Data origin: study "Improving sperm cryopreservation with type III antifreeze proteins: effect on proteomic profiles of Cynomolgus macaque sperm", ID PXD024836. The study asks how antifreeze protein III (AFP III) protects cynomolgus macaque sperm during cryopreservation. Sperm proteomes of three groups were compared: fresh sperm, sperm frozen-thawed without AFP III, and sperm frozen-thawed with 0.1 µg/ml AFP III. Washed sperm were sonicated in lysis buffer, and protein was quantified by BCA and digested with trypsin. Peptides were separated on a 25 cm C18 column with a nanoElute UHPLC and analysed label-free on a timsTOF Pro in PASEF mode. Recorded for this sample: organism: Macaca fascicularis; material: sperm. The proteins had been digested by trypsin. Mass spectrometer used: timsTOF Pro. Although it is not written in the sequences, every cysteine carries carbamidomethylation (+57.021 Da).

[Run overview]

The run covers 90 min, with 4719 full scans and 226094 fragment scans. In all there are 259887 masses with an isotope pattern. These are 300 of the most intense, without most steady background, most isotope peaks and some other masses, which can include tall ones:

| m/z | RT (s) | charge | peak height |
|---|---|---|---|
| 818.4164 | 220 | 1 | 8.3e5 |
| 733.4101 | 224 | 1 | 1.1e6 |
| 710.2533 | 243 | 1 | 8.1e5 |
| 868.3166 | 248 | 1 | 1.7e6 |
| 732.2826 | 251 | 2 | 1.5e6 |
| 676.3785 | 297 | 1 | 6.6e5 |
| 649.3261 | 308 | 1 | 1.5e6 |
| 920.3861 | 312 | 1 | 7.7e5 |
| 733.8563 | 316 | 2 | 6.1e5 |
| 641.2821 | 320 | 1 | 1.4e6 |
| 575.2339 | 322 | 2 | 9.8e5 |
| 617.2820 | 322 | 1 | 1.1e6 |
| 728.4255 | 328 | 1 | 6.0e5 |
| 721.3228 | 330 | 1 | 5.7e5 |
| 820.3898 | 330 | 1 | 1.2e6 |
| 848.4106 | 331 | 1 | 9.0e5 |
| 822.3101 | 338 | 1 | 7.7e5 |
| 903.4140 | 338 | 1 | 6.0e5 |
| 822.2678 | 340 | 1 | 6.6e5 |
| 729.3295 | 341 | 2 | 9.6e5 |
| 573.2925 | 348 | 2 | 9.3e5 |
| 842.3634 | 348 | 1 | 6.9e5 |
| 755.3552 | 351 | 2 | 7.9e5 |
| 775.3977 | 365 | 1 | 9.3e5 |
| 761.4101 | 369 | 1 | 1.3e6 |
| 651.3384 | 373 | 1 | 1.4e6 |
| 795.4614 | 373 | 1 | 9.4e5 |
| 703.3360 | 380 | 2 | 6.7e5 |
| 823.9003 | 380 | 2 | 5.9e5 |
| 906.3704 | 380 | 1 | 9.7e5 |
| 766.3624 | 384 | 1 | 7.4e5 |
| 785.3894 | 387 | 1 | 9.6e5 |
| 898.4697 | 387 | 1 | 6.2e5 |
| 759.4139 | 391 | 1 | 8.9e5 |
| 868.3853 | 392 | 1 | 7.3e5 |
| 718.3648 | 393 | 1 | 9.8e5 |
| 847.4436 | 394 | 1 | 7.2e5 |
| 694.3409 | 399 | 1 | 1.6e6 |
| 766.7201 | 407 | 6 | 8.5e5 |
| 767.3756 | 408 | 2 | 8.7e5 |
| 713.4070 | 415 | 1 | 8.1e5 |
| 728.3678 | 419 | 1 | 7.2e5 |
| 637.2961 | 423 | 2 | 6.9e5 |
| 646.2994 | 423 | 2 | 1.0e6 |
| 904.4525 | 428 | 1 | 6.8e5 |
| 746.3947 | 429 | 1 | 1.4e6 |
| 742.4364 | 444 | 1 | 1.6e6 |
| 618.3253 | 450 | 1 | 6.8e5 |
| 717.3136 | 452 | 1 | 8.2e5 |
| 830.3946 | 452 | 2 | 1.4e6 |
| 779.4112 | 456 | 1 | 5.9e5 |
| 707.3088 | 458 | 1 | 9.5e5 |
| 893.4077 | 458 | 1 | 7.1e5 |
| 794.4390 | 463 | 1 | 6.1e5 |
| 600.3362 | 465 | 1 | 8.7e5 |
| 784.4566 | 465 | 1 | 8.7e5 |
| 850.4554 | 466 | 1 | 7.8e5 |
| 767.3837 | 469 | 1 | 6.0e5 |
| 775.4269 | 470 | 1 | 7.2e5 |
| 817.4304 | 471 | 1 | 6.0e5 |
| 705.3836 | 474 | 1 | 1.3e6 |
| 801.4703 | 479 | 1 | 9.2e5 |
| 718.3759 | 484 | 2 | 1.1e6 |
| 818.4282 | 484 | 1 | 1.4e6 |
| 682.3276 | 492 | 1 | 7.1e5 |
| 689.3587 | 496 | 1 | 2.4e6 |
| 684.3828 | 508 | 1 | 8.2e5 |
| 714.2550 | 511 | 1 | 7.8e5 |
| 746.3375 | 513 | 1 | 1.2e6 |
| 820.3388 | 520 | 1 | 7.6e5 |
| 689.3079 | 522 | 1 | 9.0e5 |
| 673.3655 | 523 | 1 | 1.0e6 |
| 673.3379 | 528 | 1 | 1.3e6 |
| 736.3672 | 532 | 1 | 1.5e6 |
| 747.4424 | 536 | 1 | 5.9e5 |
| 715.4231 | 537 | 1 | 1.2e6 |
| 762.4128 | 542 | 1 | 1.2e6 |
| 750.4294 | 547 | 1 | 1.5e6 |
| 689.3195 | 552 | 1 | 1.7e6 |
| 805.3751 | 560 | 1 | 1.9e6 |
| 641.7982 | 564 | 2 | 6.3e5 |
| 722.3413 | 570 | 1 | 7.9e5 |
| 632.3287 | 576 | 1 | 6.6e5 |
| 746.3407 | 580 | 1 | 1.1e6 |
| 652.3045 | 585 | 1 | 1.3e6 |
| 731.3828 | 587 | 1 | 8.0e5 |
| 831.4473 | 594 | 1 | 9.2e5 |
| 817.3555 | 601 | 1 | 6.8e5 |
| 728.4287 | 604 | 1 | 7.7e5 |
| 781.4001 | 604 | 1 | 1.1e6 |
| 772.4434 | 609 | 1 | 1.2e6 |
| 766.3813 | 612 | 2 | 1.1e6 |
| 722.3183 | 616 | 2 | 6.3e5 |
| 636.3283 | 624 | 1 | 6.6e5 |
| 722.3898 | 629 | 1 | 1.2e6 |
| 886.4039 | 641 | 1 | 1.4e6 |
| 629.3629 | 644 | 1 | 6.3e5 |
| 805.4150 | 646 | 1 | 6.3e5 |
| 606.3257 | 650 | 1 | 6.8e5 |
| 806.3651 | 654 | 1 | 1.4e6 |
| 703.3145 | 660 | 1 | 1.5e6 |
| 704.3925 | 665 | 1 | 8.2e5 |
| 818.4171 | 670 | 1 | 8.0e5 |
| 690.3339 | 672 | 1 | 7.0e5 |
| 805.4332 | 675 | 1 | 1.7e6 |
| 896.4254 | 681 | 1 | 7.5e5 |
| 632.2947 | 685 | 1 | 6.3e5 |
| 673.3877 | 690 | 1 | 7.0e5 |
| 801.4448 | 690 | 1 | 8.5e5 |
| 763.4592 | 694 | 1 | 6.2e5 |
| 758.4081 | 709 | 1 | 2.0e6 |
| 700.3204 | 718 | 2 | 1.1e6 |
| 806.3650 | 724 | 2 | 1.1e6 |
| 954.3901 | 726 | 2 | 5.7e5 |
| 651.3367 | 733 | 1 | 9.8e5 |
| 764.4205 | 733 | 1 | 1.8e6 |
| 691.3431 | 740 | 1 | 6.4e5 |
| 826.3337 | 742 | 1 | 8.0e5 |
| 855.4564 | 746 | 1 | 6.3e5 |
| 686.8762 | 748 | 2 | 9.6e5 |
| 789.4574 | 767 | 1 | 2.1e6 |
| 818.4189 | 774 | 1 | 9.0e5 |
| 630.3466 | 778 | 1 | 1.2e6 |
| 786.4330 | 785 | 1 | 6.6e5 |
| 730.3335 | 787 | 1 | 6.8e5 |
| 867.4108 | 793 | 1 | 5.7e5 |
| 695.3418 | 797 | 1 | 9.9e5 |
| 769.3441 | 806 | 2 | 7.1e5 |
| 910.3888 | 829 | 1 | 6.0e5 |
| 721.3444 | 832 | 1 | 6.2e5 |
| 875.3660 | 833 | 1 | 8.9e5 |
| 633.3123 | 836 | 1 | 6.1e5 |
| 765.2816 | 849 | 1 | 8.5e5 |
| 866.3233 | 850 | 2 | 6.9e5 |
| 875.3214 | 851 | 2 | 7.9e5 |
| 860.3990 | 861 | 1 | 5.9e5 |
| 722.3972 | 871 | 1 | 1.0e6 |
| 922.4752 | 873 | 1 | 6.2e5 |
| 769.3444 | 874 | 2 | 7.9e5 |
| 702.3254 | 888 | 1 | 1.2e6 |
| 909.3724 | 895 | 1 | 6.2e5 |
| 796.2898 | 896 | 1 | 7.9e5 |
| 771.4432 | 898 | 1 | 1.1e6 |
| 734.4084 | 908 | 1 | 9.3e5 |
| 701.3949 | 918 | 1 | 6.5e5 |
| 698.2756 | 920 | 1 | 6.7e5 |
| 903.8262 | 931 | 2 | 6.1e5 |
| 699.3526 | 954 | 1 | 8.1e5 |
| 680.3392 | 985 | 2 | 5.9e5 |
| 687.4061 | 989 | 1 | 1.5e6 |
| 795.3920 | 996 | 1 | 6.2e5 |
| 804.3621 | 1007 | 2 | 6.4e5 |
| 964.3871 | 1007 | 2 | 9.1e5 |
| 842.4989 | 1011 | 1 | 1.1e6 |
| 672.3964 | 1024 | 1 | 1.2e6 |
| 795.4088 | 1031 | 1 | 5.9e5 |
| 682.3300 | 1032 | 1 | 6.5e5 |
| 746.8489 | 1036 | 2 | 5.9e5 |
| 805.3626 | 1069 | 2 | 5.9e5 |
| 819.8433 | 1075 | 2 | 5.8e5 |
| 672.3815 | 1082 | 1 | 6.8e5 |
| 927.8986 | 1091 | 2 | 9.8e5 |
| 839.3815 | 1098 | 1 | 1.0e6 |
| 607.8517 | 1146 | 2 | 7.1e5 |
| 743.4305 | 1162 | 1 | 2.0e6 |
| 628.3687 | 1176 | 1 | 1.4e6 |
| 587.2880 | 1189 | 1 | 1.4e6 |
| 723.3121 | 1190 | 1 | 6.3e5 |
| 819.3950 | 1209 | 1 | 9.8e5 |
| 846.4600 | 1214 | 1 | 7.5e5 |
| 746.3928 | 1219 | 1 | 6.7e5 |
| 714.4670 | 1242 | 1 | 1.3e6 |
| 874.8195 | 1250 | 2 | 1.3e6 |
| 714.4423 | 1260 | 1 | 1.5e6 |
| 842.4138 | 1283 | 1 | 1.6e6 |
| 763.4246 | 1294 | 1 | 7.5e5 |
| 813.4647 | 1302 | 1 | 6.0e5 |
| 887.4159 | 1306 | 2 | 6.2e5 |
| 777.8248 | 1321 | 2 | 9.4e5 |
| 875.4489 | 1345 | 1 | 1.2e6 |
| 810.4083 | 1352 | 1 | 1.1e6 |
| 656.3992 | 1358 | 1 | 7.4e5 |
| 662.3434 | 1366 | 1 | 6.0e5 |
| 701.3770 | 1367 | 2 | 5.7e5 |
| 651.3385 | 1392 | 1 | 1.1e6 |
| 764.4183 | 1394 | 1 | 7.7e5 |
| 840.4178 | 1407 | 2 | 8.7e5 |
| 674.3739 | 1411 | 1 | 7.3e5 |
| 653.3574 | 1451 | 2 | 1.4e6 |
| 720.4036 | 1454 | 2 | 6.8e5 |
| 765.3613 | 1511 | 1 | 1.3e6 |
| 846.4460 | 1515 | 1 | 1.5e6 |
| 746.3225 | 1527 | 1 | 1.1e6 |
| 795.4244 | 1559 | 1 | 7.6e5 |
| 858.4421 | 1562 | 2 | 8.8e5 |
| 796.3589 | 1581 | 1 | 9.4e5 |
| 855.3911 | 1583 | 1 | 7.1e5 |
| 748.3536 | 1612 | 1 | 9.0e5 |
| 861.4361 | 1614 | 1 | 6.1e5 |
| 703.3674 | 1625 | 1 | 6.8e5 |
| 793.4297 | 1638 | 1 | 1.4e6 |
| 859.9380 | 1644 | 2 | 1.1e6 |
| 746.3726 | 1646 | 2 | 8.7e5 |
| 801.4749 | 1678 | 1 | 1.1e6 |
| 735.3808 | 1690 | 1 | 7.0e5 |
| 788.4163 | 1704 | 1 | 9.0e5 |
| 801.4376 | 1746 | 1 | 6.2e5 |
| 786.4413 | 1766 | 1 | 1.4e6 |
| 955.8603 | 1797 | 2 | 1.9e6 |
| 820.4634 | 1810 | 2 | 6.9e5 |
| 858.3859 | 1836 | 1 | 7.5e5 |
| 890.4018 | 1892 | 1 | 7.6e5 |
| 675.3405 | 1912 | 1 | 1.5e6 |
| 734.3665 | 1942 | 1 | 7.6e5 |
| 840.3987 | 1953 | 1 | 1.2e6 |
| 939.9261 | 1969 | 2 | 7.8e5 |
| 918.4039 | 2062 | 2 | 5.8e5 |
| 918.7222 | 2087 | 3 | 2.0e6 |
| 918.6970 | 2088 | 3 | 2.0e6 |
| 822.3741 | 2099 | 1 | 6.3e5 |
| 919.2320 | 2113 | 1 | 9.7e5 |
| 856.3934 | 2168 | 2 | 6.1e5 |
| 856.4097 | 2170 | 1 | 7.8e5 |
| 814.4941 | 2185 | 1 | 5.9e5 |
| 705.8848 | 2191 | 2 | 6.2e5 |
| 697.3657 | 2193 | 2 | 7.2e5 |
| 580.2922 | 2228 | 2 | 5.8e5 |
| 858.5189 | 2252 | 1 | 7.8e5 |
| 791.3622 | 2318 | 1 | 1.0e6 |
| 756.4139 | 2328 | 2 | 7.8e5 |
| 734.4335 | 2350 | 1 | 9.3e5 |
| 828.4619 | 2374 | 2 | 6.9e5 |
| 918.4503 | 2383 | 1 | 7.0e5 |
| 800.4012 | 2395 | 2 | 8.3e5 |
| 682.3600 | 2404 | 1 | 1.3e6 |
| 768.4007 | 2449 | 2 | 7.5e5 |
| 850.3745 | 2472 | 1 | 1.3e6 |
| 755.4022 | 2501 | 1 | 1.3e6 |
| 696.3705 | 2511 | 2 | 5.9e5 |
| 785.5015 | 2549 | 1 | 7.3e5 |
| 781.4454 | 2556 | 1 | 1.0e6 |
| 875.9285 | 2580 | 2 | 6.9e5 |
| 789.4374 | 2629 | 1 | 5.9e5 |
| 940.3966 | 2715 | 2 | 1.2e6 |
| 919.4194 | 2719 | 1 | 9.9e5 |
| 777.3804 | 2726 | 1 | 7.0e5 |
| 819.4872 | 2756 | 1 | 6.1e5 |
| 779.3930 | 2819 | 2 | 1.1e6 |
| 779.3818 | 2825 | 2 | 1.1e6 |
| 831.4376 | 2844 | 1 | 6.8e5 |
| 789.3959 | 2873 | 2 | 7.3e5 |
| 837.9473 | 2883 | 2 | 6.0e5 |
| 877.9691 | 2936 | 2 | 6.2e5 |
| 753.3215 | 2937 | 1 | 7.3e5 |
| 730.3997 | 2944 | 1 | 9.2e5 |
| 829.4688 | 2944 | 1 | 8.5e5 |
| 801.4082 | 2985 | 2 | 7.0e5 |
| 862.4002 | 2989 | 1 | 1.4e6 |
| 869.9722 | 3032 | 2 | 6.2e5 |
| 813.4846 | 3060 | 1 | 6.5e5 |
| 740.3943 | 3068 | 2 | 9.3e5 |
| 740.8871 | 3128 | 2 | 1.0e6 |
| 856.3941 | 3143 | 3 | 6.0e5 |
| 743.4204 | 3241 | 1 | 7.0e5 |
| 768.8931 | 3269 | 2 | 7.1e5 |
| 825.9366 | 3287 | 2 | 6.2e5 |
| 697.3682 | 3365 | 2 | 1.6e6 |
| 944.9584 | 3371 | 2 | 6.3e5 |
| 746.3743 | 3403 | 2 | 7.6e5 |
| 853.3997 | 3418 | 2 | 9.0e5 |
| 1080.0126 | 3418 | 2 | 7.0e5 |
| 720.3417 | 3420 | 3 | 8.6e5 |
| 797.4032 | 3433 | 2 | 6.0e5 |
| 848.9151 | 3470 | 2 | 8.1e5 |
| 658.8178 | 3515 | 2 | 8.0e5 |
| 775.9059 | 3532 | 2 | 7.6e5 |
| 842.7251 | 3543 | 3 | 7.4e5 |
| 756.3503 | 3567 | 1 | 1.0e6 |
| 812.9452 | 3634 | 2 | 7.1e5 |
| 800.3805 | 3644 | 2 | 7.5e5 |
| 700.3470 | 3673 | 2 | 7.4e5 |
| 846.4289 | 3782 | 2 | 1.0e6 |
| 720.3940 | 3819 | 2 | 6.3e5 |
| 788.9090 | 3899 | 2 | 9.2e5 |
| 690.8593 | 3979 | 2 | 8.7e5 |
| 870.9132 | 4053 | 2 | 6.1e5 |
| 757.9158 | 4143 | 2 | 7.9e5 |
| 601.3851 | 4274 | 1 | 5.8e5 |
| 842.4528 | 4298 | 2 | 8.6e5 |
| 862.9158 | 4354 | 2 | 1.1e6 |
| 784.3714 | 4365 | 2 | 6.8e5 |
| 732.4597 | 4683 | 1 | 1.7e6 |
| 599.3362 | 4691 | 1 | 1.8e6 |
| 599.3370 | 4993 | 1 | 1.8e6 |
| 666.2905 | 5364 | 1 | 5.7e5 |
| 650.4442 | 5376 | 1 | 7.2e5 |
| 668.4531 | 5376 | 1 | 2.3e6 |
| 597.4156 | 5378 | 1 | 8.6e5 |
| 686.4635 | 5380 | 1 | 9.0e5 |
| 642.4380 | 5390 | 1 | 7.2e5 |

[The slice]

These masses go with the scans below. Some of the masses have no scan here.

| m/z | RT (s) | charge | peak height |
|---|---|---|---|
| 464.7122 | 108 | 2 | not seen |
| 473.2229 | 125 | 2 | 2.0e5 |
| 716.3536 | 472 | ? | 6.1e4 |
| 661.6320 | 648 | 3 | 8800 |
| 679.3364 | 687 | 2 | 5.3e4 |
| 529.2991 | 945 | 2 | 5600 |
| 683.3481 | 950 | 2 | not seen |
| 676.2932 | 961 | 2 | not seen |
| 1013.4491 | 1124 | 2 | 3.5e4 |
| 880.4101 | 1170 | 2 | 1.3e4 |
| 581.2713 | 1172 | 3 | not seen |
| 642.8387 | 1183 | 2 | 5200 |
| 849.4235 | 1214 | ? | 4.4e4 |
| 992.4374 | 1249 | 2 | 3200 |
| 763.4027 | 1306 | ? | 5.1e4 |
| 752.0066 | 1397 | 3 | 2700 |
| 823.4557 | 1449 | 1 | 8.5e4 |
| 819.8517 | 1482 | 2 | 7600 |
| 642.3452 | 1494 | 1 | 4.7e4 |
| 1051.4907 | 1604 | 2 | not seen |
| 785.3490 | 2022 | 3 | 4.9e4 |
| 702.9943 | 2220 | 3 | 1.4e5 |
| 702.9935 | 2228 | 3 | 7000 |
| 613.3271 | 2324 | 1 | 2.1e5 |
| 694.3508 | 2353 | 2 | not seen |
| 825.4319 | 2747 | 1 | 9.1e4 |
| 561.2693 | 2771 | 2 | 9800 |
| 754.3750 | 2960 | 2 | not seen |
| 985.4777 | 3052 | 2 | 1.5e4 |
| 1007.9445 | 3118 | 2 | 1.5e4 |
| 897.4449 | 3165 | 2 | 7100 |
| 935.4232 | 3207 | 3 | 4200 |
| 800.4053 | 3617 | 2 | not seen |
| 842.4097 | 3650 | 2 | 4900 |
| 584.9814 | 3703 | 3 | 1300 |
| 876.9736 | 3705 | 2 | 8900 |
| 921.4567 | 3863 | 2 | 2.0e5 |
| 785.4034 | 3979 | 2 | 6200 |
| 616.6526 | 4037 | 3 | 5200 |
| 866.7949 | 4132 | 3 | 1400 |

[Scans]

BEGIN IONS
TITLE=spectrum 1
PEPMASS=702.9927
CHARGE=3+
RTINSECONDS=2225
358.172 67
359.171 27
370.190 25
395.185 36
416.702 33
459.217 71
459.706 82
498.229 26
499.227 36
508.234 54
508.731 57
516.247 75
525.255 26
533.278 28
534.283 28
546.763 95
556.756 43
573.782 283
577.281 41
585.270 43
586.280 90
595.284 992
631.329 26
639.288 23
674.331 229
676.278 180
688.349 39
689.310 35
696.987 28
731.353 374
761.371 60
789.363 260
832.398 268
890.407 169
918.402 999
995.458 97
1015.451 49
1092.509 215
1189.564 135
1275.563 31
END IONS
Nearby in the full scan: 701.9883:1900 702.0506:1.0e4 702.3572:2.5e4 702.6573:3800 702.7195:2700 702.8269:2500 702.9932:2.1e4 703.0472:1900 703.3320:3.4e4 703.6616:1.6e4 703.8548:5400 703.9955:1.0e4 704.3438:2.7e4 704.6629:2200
Fragment ions: 918.402 (y9); 1015.451 (y10); 995.458 (b8); 498.229 (b8(2+)); 1092.509 (b9); 546.763 (b9(2+)); 1189.564 (b10); 595.284 (b10(2+)); 586.280 (b10-18(2+)); 696.987 (prec-18(3+))
Interpretation: NFEMLGRFPPQEADAQGSL
Confidence in the match: 60%
Competing matches: -

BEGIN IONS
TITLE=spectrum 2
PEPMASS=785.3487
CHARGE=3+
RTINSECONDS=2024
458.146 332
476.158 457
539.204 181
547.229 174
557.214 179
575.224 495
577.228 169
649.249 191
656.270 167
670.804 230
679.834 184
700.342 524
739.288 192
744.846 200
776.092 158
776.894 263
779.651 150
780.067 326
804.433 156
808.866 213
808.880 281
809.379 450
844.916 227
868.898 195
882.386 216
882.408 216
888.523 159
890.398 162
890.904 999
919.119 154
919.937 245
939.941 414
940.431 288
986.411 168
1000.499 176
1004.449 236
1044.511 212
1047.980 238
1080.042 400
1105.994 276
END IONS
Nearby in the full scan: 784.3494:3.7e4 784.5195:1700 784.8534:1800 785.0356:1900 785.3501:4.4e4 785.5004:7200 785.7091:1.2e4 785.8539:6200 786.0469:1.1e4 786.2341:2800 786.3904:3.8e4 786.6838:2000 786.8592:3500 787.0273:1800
Fragment ions: no assignments
Interpretation: not identified

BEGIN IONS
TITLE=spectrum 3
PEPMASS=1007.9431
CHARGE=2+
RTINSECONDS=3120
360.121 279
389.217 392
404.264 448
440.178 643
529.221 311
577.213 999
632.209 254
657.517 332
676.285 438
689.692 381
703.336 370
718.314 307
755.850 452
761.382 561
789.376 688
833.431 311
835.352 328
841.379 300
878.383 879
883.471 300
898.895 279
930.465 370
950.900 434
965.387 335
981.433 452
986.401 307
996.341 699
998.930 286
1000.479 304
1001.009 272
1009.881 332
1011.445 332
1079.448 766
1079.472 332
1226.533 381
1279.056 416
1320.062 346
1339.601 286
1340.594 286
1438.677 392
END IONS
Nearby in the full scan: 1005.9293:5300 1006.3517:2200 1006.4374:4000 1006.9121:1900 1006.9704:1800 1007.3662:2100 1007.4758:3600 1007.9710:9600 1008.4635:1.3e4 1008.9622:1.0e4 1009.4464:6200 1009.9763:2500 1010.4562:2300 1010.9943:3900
Fragment ions: 1079.472 (y9); 1226.533 (y10); 1339.601 (y11); 1438.677 (y12); 841.379 (y15(2+)); 898.895 (y16(2+)); 577.213 (b6); 676.285 (b7); 789.376 (b8); 761.382 (a8); 998.930 (prec-18(2+)); 1340.594 (y11 M+1)
Interpretation: AFDGDAVLFSDESEHFTK
Confidence in the match: 90%
Competing matches: -

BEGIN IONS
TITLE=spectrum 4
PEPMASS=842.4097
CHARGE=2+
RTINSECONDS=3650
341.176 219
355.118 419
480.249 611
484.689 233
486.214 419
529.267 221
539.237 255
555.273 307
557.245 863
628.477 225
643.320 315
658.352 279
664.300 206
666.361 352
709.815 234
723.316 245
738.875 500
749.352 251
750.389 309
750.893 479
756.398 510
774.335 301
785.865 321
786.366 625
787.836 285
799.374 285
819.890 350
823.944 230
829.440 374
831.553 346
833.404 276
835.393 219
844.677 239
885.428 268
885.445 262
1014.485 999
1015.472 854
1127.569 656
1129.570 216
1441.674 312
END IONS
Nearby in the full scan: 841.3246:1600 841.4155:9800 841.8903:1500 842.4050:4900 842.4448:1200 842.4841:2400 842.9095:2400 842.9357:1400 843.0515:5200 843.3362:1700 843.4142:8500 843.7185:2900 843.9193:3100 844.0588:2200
Fragment ions: 480.249 (y4); 643.320 (y5); 756.398 (y6); 885.445 (y7); 1014.485 (y8); 1127.569 (y9); 1441.674 (y13); 785.865 (y14(2+)); 486.214 (b5); 557.245 (b6); 799.374 (b8); 555.273 (y9-18(2+)); 539.237 (b6-18); 833.404 (prec-18(2+))
Interpretation: IEN[+0.9840]GAAIEEIYTFGR
Confidence in the match: 95%
Competing matches: -

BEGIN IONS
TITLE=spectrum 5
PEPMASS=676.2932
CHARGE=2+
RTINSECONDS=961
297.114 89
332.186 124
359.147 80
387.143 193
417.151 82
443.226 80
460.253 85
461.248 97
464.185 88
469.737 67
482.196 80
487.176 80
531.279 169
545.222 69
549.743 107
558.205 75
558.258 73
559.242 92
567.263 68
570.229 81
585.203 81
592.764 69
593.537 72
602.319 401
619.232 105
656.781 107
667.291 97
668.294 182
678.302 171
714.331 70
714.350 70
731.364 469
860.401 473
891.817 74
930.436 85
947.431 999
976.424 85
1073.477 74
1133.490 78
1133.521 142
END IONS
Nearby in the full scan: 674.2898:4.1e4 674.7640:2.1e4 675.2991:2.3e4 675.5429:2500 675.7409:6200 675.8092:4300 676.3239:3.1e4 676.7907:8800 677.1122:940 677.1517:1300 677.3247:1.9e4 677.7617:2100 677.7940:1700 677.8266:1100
Fragment ions: 332.186 (y3); 460.253 (y4); 531.279 (y5); 602.319 (y6); 731.364 (y7); 860.401 (y8); 947.431 (y9); 1133.521 (y10); 567.263 (y10(2+)); 443.226 (y4-17); 714.350 (y7-17); 558.258 (y10-18(2+)); 387.143 (b3-18); 667.291 (prec-18(2+))
Interpretation: MSWSEEAAQNAK
Confidence in the match: 99%
Competing matches: -

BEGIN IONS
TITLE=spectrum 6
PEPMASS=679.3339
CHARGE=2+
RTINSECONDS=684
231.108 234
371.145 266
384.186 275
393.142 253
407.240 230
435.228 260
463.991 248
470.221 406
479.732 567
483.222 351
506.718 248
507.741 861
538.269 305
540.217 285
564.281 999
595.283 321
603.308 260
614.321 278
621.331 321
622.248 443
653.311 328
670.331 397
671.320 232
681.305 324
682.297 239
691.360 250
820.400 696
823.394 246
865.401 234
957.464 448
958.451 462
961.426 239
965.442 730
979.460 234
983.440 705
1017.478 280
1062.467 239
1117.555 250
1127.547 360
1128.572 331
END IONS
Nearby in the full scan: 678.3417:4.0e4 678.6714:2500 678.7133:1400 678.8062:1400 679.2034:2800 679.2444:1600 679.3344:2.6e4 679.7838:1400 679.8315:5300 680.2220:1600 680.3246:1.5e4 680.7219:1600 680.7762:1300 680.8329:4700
Fragment ions: 691.360 (y7); 820.400 (y8); 957.464 (y9); 507.741 (y10(2+)); 1127.547 (y11); 564.281 (y11(2+)); 538.269 (b5); 983.440 (b10); 603.308 (y6-17); 470.221 (y9-18(2+)); 965.442 (b10-18); 483.222 (b10-18(2+)); 670.331 (prec-18(2+)); 407.240 (internal VLGH)
Interpretation: MVLGHEASGTVEK
Confidence in the match: 85%
Competing matches: -

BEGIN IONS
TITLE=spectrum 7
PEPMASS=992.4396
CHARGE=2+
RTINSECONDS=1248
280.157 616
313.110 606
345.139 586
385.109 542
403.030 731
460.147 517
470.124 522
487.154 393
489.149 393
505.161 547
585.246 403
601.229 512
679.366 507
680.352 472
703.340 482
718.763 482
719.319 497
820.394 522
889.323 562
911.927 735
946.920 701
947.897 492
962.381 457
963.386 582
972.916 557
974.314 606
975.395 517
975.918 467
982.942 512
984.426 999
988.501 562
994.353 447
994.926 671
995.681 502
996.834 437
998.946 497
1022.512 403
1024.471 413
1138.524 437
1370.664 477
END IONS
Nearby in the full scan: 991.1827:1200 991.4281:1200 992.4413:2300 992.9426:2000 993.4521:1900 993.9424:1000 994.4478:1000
Fragment ions: 679.366 (y5); 1022.512 (y8); 820.394 (y13(2+)); 345.139 (b4); 962.381 (b9); 487.154 (b5-18)
Interpretation: GEGTCITQN[+0.9840]SQQCMLKK
Confidence in the match: 40%
Competing matches: -

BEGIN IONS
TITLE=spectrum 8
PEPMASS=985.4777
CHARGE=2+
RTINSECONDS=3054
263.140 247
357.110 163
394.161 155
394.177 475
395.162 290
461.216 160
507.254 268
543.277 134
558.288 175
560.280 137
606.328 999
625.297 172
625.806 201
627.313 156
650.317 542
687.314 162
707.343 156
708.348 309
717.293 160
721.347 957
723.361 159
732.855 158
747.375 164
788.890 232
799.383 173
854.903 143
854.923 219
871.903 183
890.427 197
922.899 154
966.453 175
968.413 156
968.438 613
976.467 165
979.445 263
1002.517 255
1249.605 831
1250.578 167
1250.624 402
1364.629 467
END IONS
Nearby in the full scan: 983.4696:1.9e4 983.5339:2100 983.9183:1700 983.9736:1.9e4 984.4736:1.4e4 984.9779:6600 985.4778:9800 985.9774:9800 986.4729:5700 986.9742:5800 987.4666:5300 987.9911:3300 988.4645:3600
Fragment ions: 650.317 (y6); 707.343 (y7); 968.438 (y10); 1249.605 (y13); 625.297 (y13(2+)); 1364.629 (y14); 788.890 (y16(2+)); 263.140 (b2); 394.177 (b3); 507.254 (b4); 606.328 (b5); 721.347 (b6); 1002.517 (b9); 723.361 (y15-18(2+)); 976.467 (prec-18(2+))
Interpretation: YVMIVDPAISSSGPAGSYR
Confidence in the match: 90%
Competing matches: -

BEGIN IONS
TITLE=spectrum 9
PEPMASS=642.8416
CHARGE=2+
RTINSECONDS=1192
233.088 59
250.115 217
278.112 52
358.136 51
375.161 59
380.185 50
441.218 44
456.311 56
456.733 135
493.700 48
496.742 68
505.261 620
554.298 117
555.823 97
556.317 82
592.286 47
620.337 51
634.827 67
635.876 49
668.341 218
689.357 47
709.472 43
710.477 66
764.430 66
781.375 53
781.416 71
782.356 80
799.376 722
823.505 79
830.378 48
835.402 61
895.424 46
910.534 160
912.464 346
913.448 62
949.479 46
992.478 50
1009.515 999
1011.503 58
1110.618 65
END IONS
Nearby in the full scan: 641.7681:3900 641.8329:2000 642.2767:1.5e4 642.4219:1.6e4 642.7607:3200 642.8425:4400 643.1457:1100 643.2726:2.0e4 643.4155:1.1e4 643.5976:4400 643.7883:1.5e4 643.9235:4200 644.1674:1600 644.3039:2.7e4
Fragment ions: 456.311 (y4); 709.472 (y6); 823.505 (y7); 910.534 (y8); 1110.618 (y10); 555.823 (y10(2+))
Interpretation: SSAESNPRPIVK
Confidence in the match: 80%
Competing matches: -

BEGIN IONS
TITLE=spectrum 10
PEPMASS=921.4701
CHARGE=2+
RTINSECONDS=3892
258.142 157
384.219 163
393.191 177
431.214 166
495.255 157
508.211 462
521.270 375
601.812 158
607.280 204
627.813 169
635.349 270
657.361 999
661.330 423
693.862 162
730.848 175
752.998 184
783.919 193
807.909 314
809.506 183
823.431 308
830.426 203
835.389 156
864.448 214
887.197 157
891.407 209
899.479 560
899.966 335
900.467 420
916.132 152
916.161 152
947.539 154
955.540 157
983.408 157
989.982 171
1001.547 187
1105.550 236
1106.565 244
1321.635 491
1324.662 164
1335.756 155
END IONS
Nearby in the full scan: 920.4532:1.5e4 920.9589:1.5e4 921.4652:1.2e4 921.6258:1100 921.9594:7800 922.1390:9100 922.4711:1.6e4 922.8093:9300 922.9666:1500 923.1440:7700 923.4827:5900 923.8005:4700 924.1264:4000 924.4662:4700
Fragment ions: no assignments
Interpretation: no confident match

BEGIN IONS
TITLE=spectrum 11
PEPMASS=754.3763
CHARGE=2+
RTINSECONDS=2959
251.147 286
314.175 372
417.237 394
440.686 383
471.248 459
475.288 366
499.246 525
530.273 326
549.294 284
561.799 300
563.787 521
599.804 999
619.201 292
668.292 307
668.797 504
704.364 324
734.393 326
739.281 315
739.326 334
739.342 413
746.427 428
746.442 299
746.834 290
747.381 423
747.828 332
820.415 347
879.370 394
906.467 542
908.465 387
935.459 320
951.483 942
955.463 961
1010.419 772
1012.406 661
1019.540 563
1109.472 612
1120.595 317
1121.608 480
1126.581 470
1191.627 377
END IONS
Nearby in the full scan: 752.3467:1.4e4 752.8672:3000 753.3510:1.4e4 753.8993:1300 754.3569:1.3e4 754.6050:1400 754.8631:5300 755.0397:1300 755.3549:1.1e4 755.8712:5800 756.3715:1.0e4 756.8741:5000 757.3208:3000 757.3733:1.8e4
Fragment ions: 475.288 (y5); 746.442 (y8); 906.467 (y9); 1019.540 (y10); 1120.595 (y11); 1191.627 (y12)
Interpretation: MGGAATICSAIVSAAK
Confidence in the match: 90%
Competing matches: -

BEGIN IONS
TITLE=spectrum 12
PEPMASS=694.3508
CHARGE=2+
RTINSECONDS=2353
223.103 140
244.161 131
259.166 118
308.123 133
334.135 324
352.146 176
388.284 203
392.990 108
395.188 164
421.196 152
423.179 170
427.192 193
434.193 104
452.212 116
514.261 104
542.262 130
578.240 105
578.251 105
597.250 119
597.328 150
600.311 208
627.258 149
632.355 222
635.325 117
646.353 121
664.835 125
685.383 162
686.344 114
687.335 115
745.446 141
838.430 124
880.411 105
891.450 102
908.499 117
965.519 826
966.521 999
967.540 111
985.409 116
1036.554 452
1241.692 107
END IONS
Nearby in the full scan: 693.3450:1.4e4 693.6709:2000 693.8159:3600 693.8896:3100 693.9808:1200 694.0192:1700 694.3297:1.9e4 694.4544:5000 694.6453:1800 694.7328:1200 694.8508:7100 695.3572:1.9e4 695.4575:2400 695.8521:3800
Fragment ions: 388.284 (y3); 632.355 (y5); 908.499 (y7); 965.519 (y8); 1036.554 (y9); 600.311 (y10(2+)); 352.146 (b3); 423.179 (b4); 334.135 (b3-18); 395.188 (a4); 966.521 (y8 M+1)
Interpretation: TSYAGYIEDLKK
Confidence in the match: 99%
Competing matches: -

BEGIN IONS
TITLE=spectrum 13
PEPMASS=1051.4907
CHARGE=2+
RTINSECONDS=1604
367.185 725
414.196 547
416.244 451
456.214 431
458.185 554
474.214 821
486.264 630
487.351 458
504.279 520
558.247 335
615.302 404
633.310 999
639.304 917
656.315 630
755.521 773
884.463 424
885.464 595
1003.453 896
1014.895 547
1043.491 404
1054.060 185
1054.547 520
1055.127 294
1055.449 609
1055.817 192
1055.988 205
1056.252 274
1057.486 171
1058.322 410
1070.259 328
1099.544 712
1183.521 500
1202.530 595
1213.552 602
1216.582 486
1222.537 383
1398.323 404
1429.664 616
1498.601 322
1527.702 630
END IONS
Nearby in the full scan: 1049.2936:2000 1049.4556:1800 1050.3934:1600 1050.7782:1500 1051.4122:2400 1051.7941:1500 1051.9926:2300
Fragment ions: 504.279 (y4); 633.310 (y5); 1099.544 (y9); 1213.552 (y10); 1527.702 (y13); 474.214 (b5); 1003.453 (b10); 486.264 (y4-18); 615.302 (y5-18); 456.214 (b5-18); 656.315 (b7-18); 1202.530 (b12-17)
Interpretation: GSTVETVSQNSEHLEELSR
Confidence in the match: 60%
Competing matches: -

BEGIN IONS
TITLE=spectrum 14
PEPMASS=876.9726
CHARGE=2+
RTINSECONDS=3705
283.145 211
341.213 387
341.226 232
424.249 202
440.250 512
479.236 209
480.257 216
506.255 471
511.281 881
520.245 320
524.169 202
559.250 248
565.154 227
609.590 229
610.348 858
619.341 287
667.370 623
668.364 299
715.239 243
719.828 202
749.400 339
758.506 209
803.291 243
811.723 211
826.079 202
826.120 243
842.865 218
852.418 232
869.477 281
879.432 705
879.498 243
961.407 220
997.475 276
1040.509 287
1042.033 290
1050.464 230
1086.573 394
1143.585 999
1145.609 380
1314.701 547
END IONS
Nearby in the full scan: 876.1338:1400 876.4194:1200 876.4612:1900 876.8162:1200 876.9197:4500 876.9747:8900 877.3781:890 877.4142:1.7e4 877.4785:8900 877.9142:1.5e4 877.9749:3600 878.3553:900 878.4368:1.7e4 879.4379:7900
Fragment ions: 506.255 (y4); 619.341 (y5); 1086.573 (y9); 1143.585 (y10); 749.400 (y14(2+)); 440.250 (b5); 511.281 (b6); 610.348 (b7); 667.370 (b8); 424.249 (internal PAIAA)
Interpretation: SPAIAAVGPIEQLPDFK
Confidence in the match: 90%
Competing matches: -

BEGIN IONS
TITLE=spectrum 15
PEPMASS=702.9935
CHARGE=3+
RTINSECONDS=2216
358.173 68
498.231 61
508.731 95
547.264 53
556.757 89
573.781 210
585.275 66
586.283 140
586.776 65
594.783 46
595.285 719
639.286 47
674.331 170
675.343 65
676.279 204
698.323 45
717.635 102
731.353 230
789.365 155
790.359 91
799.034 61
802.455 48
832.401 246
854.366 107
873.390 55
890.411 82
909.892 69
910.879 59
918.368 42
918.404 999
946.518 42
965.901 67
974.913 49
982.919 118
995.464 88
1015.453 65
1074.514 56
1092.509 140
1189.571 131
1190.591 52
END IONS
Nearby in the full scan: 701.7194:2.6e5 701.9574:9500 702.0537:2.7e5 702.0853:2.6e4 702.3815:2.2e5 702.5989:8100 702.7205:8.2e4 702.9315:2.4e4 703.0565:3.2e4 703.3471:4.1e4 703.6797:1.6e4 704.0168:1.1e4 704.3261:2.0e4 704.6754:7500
Fragment ions: 918.404 (y9); 1015.453 (y10); 995.464 (b8); 498.231 (b8(2+)); 1092.509 (b9); 1189.571 (b10); 595.285 (b10(2+)); 1074.514 (b9-18); 586.283 (b10-18(2+)); 586.776 (b10-17(2+))
Interpretation: NFEMLGRFPPQEADAQGSL
Confidence in the match: 60%
Competing matches: -

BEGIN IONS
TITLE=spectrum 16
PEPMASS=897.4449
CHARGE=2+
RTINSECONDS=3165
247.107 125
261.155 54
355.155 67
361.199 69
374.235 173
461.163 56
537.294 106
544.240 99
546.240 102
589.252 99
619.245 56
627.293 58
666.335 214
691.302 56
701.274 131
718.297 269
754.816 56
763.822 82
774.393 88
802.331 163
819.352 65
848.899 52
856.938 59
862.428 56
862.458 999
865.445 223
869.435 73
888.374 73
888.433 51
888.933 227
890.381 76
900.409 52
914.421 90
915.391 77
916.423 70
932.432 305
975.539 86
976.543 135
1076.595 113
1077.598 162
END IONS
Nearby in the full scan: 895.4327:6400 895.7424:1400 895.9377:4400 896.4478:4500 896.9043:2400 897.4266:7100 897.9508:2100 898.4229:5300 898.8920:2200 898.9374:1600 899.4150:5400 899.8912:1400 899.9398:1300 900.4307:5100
Fragment ions: 261.155 (y3); 374.235 (y4); 537.294 (y5); 666.335 (y6); 862.458 (y8); 975.539 (y9); 1076.595 (y10); 774.393 (y14(2+)); 247.107 (b2); 589.252 (b5); 718.297 (b6); 819.352 (b7); 932.432 (b8); 701.274 (b6-17); 802.331 (b7-17); 914.421 (b8-18); 915.391 (b8-17); 865.445 (prec-64(2+)); 888.433 (prec-18(2+)); 888.933 (prec-17(2+))
Interpretation: VM[+15.9949]IDNETLPVEYLGGK
Confidence in the match: 99%
Competing matches: -

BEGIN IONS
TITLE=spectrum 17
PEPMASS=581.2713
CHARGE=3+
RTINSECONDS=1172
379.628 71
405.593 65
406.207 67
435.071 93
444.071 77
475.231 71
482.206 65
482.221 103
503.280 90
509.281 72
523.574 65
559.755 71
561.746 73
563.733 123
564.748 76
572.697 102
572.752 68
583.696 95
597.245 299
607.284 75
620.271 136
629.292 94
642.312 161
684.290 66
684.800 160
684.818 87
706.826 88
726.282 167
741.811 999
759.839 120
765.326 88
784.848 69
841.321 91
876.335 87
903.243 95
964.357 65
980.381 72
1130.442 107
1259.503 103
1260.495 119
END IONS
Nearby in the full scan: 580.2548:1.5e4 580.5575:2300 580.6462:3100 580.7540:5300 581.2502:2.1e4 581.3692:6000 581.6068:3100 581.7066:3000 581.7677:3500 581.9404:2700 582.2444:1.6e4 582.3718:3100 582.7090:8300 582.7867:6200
Fragment ions: 503.280 (y4); 841.321 (b7); 563.733 (b9(2+)); 620.271 (b10(2+)); 684.290 (b11(2+)); 741.811 (b12(2+)); 482.221 (b4-18); 597.245 (b5-18); 726.282 (b6-18); 980.381 (b8-17)
Interpretation: QIEEDED[-18.0106]REIQDIK
Confidence in the match: 25%
Competing matches: QIEEDE[-18.0106]DREIQDIK (confidence 15%); QIEED[-18.0106]EDREIQDIK (confidence 10%); QIEEDEDRE[-18.0106]IQDIK (confidence 10%)

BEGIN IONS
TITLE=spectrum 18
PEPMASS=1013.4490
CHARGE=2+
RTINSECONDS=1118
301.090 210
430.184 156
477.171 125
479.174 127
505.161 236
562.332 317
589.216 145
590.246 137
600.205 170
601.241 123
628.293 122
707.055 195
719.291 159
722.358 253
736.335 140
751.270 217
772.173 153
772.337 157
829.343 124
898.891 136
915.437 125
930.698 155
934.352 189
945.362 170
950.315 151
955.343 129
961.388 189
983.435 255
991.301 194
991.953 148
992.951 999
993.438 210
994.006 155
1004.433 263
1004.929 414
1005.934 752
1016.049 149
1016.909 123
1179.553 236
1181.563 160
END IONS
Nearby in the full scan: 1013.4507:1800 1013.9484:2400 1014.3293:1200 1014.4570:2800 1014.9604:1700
Fragment ions: 562.332 (y4); 722.358 (y5); 1179.553 (y9); 505.161 (b5); 719.291 (b7); 961.388 (b9); 829.343 (b8-18); 477.171 (a5); 1004.433 (prec-18(2+)); 1004.929 (prec-17(2+))
Interpretation: GEGTCITQNSQQCMLK[+43.0058]K
Confidence in the match: 25%
Competing matches: GEGTCITQNSQQCMLKK[+43.0058] (confidence 10%)

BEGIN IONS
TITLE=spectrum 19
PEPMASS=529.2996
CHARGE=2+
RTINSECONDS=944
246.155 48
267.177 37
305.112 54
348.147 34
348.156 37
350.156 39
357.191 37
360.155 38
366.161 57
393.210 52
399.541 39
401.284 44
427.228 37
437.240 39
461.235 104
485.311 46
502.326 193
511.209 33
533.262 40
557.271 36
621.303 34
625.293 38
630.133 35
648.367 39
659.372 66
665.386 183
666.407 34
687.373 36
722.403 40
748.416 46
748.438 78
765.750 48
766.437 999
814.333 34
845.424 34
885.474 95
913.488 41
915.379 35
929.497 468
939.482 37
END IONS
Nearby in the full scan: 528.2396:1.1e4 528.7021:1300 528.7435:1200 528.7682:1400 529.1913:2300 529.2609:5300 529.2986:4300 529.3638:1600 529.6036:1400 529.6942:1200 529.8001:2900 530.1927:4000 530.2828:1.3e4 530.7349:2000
Fragment ions: 401.284 (y3); 502.326 (y4); 665.386 (y5); 766.437 (y6); 929.497 (y7); 393.210 (b3); 485.311 (y4-17); 648.367 (y5-17); 748.438 (y6-18); 366.161 (internal TYT)
Interpretation: KYTYTLLR
Confidence in the match: 99%
Competing matches: -

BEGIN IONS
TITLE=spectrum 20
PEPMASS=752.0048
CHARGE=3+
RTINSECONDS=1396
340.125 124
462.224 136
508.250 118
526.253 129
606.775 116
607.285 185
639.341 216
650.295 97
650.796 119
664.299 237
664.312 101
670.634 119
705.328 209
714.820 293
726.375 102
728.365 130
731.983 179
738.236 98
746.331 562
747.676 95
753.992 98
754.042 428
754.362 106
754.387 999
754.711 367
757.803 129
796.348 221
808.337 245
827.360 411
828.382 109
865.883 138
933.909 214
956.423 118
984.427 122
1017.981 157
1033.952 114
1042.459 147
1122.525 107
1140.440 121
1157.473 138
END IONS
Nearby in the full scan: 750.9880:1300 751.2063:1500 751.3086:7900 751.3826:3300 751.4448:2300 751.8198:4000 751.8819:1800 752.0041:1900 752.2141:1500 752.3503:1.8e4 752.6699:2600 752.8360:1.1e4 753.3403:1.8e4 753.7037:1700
Fragment ions: 462.224 (y4); 664.312 (y6); 827.360 (y7); 1042.459 (y9); 1157.473 (y10); 808.337 (y14(2+)); 526.253 (b5); 639.341 (b6); 726.375 (b7); 606.775 (b11(2+)); 650.295 (b12(2+)); 1140.440 (y10-17); 508.250 (b5-18); 705.328 (b13-18(2+)); 746.331 (prec-17(3+)); 650.796 (b12(2+) M+1)
Interpretation: TSVTHISFSHDSQYMATADR
Confidence in the match: 90%
Competing matches: -

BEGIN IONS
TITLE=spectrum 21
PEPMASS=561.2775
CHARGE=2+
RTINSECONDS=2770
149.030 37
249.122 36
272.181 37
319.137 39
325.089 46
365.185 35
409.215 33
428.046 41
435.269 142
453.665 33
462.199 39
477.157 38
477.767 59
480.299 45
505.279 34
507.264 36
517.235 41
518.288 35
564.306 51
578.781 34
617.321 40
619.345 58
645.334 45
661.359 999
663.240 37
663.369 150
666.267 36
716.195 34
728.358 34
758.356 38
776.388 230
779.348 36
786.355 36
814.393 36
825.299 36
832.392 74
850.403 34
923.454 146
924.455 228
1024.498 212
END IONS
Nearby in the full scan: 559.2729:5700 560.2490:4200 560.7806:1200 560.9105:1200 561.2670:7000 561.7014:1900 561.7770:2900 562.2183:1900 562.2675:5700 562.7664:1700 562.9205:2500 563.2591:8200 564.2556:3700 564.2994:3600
Fragment ions: 435.269 (y3); 564.306 (y4); 661.359 (y5); 776.388 (y6); 923.454 (y7); 1024.498 (y8); 249.122 (internal TF)
Interpretation: PTFDPEFIR
Confidence in the match: 99%
Competing matches: -

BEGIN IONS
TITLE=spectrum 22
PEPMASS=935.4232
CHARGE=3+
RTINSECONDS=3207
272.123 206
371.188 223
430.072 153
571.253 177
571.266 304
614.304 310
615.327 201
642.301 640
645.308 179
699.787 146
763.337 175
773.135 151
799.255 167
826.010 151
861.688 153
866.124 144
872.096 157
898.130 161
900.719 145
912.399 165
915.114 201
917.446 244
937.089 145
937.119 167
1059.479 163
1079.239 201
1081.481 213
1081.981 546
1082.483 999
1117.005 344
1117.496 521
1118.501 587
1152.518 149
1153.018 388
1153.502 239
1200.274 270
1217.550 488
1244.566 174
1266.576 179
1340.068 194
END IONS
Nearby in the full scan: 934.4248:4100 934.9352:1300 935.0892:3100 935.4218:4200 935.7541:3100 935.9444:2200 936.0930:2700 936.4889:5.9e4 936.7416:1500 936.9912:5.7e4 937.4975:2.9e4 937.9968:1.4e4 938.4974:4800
Fragment ions: 1059.479 (y9); 1081.481 (y19(2+)); 1117.005 (y20(2+)); 1152.518 (y21(2+)); 1266.576 (y23(2+)); 272.123 (b3); 371.188 (b4); 571.266 (b6); 642.301 (b7); 1081.981 (y19(2+) M+1); 1082.483 (y19(2+) M+2); 1153.018 (y21(2+) M+1)
Interpretation: GDVVEAAPTTTAYHSIMDEYGYEVGK as its M+1 isotope
Confidence in the match: 60%
Competing matches: -

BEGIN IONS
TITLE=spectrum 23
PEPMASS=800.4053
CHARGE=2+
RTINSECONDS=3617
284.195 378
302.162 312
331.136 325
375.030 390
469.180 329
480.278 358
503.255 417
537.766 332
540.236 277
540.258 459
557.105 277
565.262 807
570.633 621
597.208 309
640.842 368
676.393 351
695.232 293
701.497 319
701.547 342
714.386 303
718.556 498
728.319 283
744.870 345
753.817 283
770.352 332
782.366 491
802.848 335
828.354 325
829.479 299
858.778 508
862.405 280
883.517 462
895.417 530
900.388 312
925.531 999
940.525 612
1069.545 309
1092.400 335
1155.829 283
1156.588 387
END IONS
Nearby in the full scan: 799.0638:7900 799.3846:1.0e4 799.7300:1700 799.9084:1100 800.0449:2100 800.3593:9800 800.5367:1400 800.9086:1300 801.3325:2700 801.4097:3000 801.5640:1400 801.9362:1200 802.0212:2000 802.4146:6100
Fragment ions: 883.517 (y7); 940.525 (y8)
Interpretation: LCGLSEGPQAWLLR
Confidence in the match: 60%
Competing matches: -

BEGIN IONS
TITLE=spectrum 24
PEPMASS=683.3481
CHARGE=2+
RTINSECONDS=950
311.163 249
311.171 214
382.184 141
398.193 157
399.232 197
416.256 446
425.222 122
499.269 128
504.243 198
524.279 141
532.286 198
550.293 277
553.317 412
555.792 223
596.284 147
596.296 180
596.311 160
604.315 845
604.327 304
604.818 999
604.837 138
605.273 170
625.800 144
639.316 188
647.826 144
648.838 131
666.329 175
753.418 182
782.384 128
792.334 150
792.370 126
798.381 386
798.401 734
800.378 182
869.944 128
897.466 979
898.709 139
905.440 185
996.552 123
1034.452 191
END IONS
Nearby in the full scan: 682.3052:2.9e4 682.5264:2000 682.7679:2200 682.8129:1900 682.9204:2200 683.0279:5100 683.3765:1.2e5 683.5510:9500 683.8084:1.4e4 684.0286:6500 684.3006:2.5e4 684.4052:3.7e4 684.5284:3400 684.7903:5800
Fragment ions: 416.256 (y3); 553.317 (y4); 798.401 (y6); 897.466 (y7); 996.552 (y8); 555.792 (y9(2+)); 604.327 (y10(2+)); 647.826 (y11(2+)); 596.296 (b11(2+)); 399.232 (y3-17); 639.316 (y11-17(2+)); 550.293 (b6-18); 311.171 (internal PNV); 524.279 (internal PNVVN)
Interpretation: ASPNVVNMHLQR
Confidence in the match: 99%
Competing matches: -

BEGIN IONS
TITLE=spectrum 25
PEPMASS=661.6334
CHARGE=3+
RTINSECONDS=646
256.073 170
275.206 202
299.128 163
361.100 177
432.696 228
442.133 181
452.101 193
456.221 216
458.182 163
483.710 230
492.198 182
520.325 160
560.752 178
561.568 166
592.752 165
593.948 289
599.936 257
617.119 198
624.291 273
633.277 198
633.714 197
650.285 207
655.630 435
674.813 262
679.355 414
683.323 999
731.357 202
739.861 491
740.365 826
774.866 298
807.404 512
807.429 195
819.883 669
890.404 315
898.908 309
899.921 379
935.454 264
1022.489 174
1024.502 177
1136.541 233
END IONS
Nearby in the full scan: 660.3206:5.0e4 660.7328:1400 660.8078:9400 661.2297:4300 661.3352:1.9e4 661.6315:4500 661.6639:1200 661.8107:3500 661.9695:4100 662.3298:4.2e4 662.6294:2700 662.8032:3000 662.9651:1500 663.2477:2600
Fragment ions: 275.206 (y2); 679.355 (y5); 807.404 (y6); 935.454 (y7); 1022.489 (y8); 1136.541 (y9); 683.323 (y11(2+)); 739.861 (y12(2+)); 819.883 (y13(2+)); 898.908 (y15(2+)); 624.291 (y10-17(2+)); 674.813 (y11-17(2+)); 731.357 (y12-17(2+)); 890.404 (y15-17(2+)); 655.630 (prec-18(3+)); 740.365 (y12(2+) M+1)
Interpretation: GEGTCITQNSQQCMLKK
Confidence in the match: 90%
Competing matches: -

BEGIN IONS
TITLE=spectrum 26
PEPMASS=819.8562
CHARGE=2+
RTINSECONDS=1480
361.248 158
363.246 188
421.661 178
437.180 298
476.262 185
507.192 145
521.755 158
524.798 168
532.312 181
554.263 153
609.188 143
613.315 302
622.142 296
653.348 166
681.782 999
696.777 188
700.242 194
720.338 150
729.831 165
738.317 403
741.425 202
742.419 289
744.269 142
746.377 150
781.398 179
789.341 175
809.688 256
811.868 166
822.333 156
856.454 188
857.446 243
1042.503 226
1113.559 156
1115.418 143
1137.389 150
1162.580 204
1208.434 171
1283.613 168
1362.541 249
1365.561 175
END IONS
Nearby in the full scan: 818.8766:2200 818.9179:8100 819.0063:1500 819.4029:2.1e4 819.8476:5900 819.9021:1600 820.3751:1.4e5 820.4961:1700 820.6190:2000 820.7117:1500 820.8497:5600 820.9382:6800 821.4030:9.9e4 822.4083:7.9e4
Fragment ions: 741.425 (y7); 856.454 (y8); 1042.503 (y10); 521.755 (y10(2+)); 1362.541 (y12); 681.782 (y12(2+)); 738.317 (y13(2+)); 437.180 (b3)
Interpretation: YICCGEDHTAALTK
Confidence in the match: 90%
Competing matches: -

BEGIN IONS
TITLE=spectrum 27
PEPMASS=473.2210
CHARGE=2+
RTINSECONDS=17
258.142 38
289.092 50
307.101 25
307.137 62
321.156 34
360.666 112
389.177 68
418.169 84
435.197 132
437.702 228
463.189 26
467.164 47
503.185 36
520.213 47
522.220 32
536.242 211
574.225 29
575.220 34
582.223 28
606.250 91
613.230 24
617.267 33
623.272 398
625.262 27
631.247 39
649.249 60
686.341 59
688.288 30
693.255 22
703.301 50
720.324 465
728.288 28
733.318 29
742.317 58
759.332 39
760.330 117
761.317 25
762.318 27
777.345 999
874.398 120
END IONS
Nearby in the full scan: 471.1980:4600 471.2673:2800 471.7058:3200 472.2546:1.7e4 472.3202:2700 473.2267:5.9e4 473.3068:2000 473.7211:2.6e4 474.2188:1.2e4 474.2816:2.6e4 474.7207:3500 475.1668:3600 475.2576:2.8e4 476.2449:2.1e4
Fragment ions: 435.197 (y3); 536.242 (y4); 623.272 (y5); 720.324 (y6); 360.666 (y6(2+)); 777.345 (y7); 389.177 (y7(2+)); 874.398 (y8); 437.702 (y8(2+)); 258.142 (y2-17); 418.169 (y3-17); 606.250 (y5-17); 703.301 (y6-17); 759.332 (y7-18); 289.092 (internal CQ); 574.225 (internal PSTCQ)
Interpretation: APGPSTCQK
Confidence in the match: 99%
Competing matches: -

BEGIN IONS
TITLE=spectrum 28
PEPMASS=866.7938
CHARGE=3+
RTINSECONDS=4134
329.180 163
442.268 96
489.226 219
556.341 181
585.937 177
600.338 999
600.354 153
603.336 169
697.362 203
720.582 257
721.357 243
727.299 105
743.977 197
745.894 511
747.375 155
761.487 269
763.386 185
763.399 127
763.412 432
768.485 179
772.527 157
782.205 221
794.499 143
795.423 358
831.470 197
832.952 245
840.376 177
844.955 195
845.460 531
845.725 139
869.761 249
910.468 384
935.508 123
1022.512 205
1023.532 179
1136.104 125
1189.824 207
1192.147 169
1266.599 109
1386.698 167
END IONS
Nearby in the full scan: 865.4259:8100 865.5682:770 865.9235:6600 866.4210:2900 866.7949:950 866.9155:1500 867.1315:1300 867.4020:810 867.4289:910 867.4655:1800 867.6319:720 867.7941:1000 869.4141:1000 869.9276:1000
Fragment ions: 600.354 (y6); 763.412 (y7); 910.468 (y8); 603.336 (y11(2+)); 1022.512 (y19(2+)); 1192.147 (y22(2+)); 329.180 (b3); 442.268 (b4); 697.362 (b13(2+)); 745.894 (b14(2+)); 795.423 (b15(2+)); 844.955 (b16(2+))
Interpretation: SQLIISPHSTTDLPVVFYPSALGR
Confidence in the match: 90%
Competing matches: -

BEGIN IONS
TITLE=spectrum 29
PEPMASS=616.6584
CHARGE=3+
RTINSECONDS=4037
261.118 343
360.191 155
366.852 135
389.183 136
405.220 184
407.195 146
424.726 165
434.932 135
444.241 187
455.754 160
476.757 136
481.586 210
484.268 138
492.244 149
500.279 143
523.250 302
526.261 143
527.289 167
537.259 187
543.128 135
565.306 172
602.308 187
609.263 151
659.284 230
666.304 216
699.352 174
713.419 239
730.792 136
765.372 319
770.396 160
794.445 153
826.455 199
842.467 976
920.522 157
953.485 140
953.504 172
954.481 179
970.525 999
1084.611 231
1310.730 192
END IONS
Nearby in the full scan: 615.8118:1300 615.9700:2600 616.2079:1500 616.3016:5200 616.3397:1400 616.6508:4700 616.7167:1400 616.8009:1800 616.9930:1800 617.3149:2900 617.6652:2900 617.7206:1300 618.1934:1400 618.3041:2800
Fragment ions: 444.241 (y4); 713.419 (y6); 842.467 (y7); 970.525 (y8); 666.304 (b5); 765.372 (b6); 953.504 (y8-17); 476.757 (y8-18(2+)); 484.268 (internal IQEL); 523.250 (internal YPYV); 527.289 (internal QELR)
Interpretation: EIYPYVIQELRPTLN
Confidence in the match: 90%
Competing matches: -

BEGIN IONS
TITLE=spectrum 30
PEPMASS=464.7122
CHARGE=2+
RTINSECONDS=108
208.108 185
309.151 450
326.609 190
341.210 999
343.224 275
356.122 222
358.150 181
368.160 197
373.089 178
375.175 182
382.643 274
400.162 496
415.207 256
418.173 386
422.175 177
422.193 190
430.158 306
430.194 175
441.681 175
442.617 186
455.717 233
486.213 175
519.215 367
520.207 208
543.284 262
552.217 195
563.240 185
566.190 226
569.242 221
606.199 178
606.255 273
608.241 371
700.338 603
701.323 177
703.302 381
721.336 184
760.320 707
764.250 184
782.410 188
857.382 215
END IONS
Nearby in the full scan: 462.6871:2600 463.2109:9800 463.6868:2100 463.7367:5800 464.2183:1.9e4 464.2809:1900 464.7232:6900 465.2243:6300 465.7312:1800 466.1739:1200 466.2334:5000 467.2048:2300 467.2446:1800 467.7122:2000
Fragment ions: 418.173 (y3); 519.215 (y4); 606.255 (y5); 703.302 (y6); 760.320 (y7); 857.382 (y8); 400.162 (y3-18); 208.108 (b3-18); 455.717 (prec-18(2+))
Interpretation: APGPSTCQ[-17.0265]K
Confidence in the match: 40%
Competing matches: -

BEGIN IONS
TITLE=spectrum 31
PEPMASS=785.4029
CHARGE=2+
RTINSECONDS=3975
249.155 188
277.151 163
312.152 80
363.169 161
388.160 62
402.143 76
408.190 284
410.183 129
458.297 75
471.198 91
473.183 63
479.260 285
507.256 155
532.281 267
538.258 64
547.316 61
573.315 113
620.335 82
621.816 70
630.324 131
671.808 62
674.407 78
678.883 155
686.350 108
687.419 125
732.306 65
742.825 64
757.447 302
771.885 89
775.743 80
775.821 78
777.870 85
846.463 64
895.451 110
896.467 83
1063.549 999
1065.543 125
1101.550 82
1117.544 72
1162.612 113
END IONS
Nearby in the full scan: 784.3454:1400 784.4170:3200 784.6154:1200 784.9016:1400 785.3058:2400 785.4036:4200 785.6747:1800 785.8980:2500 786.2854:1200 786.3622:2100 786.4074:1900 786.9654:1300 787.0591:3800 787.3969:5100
Fragment ions: 620.335 (y6); 895.451 (y8); 1063.549 (y10); 532.281 (y10(2+)); 1162.612 (y11); 277.151 (b2); 408.190 (b3); 507.256 (b4); 249.155 (a2); 479.260 (a4)
Interpretation: YLMVPAFQGALTMK
Confidence in the match: 90%
Competing matches: -

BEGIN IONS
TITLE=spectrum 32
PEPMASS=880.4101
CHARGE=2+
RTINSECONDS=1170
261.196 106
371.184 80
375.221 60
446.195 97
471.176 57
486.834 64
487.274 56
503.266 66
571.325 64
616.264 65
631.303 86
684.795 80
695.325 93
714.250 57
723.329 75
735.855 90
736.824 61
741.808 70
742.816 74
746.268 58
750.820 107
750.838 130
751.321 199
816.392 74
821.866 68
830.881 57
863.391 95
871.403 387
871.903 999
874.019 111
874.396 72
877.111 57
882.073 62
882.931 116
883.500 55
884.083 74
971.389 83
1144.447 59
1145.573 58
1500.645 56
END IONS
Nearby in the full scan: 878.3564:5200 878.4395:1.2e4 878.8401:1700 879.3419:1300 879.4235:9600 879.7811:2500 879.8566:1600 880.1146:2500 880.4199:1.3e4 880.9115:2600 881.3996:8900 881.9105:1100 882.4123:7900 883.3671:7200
Fragment ions: 375.221 (y3); 1145.573 (y9); 695.325 (y11(2+)); 816.392 (y13(2+)); 371.184 (b3); 1500.645 (b12); 750.820 (b12(2+)); 883.500 (y7-18); 750.838 (y12-18(2+)); 684.795 (b11-17(2+)); 741.808 (b12-18(2+)); 871.403 (prec-18(2+)); 871.903 (prec-17(2+))
Interpretation: QIEEDEDREIQDIK
Confidence in the match: 90%
Competing matches: -

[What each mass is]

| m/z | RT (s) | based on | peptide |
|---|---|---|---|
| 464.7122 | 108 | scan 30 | APGPSTCQ[-17.0265]K (only a guess) |
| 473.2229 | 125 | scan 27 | APGPSTCQK |
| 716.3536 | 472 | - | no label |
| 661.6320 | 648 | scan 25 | GEGTCITQNSQQCMLKK |
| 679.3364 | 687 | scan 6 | MVLGHEASGTVEK |
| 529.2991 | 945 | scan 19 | KYTYTLLR |
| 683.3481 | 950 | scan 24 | ASPNVVNMHLQR |
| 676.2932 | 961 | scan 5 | MSWSEEAAQNAK |
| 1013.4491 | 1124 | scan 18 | GEGTCITQNSQQCMLK[+43.0058]K (only a guess) |
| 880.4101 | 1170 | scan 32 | QIEEDEDREIQDIK |
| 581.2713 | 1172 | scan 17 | QIEEDED[-18.0106]REIQDIK (only a guess) |
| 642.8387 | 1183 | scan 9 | SSAESNPRPIVK (uncertain) |
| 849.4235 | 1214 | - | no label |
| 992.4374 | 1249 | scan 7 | GEGTCITQN[+0.9840]SQQCMLKK (only a guess) |
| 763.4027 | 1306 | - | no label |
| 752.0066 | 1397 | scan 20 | TSVTHISFSHDSQYMATADR |
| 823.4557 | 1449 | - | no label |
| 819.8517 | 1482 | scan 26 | YICCGEDHTAALTK |
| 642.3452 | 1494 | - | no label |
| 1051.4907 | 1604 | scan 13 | GSTVETVSQNSEHLEELSR (uncertain) |
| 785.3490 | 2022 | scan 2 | no label |
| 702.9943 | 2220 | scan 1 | NFEMLGRFPPQEADAQGSL (uncertain) |
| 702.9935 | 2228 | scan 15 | NFEMLGRFPPQEADAQGSL (uncertain) |
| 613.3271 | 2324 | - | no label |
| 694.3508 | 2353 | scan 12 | TSYAGYIEDLKK |
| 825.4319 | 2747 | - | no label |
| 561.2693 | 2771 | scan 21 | PTFDPEFIR |
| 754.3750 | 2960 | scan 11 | MGGAATICSAIVSAAK |
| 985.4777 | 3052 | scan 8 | YVMIVDPAISSSGPAGSYR |
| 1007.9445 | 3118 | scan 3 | AFDGDAVLFSDESEHFTK |
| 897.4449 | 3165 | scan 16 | VM[+15.9949]IDNETLPVEYLGGK |
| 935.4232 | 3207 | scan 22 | GDVVEAAPTTTAYHSIMDEYGYEVGK as its M+1 isotope (uncertain) |
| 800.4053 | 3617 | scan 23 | LCGLSEGPQAWLLR (uncertain) |
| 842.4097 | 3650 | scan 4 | IEN[+0.9840]GAAIEEIYTFGR |
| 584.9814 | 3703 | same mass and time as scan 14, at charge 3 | SPAIAAVGPIEQLPDFK |
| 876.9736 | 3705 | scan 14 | SPAIAAVGPIEQLPDFK |
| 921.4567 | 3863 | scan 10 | no label |
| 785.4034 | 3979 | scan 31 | YLMVPAFQGALTMK |
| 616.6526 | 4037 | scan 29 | EIYPYVIQELRPTLN |
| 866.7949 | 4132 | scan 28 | SQLIISPHSTTDLPVVFYPSALGR |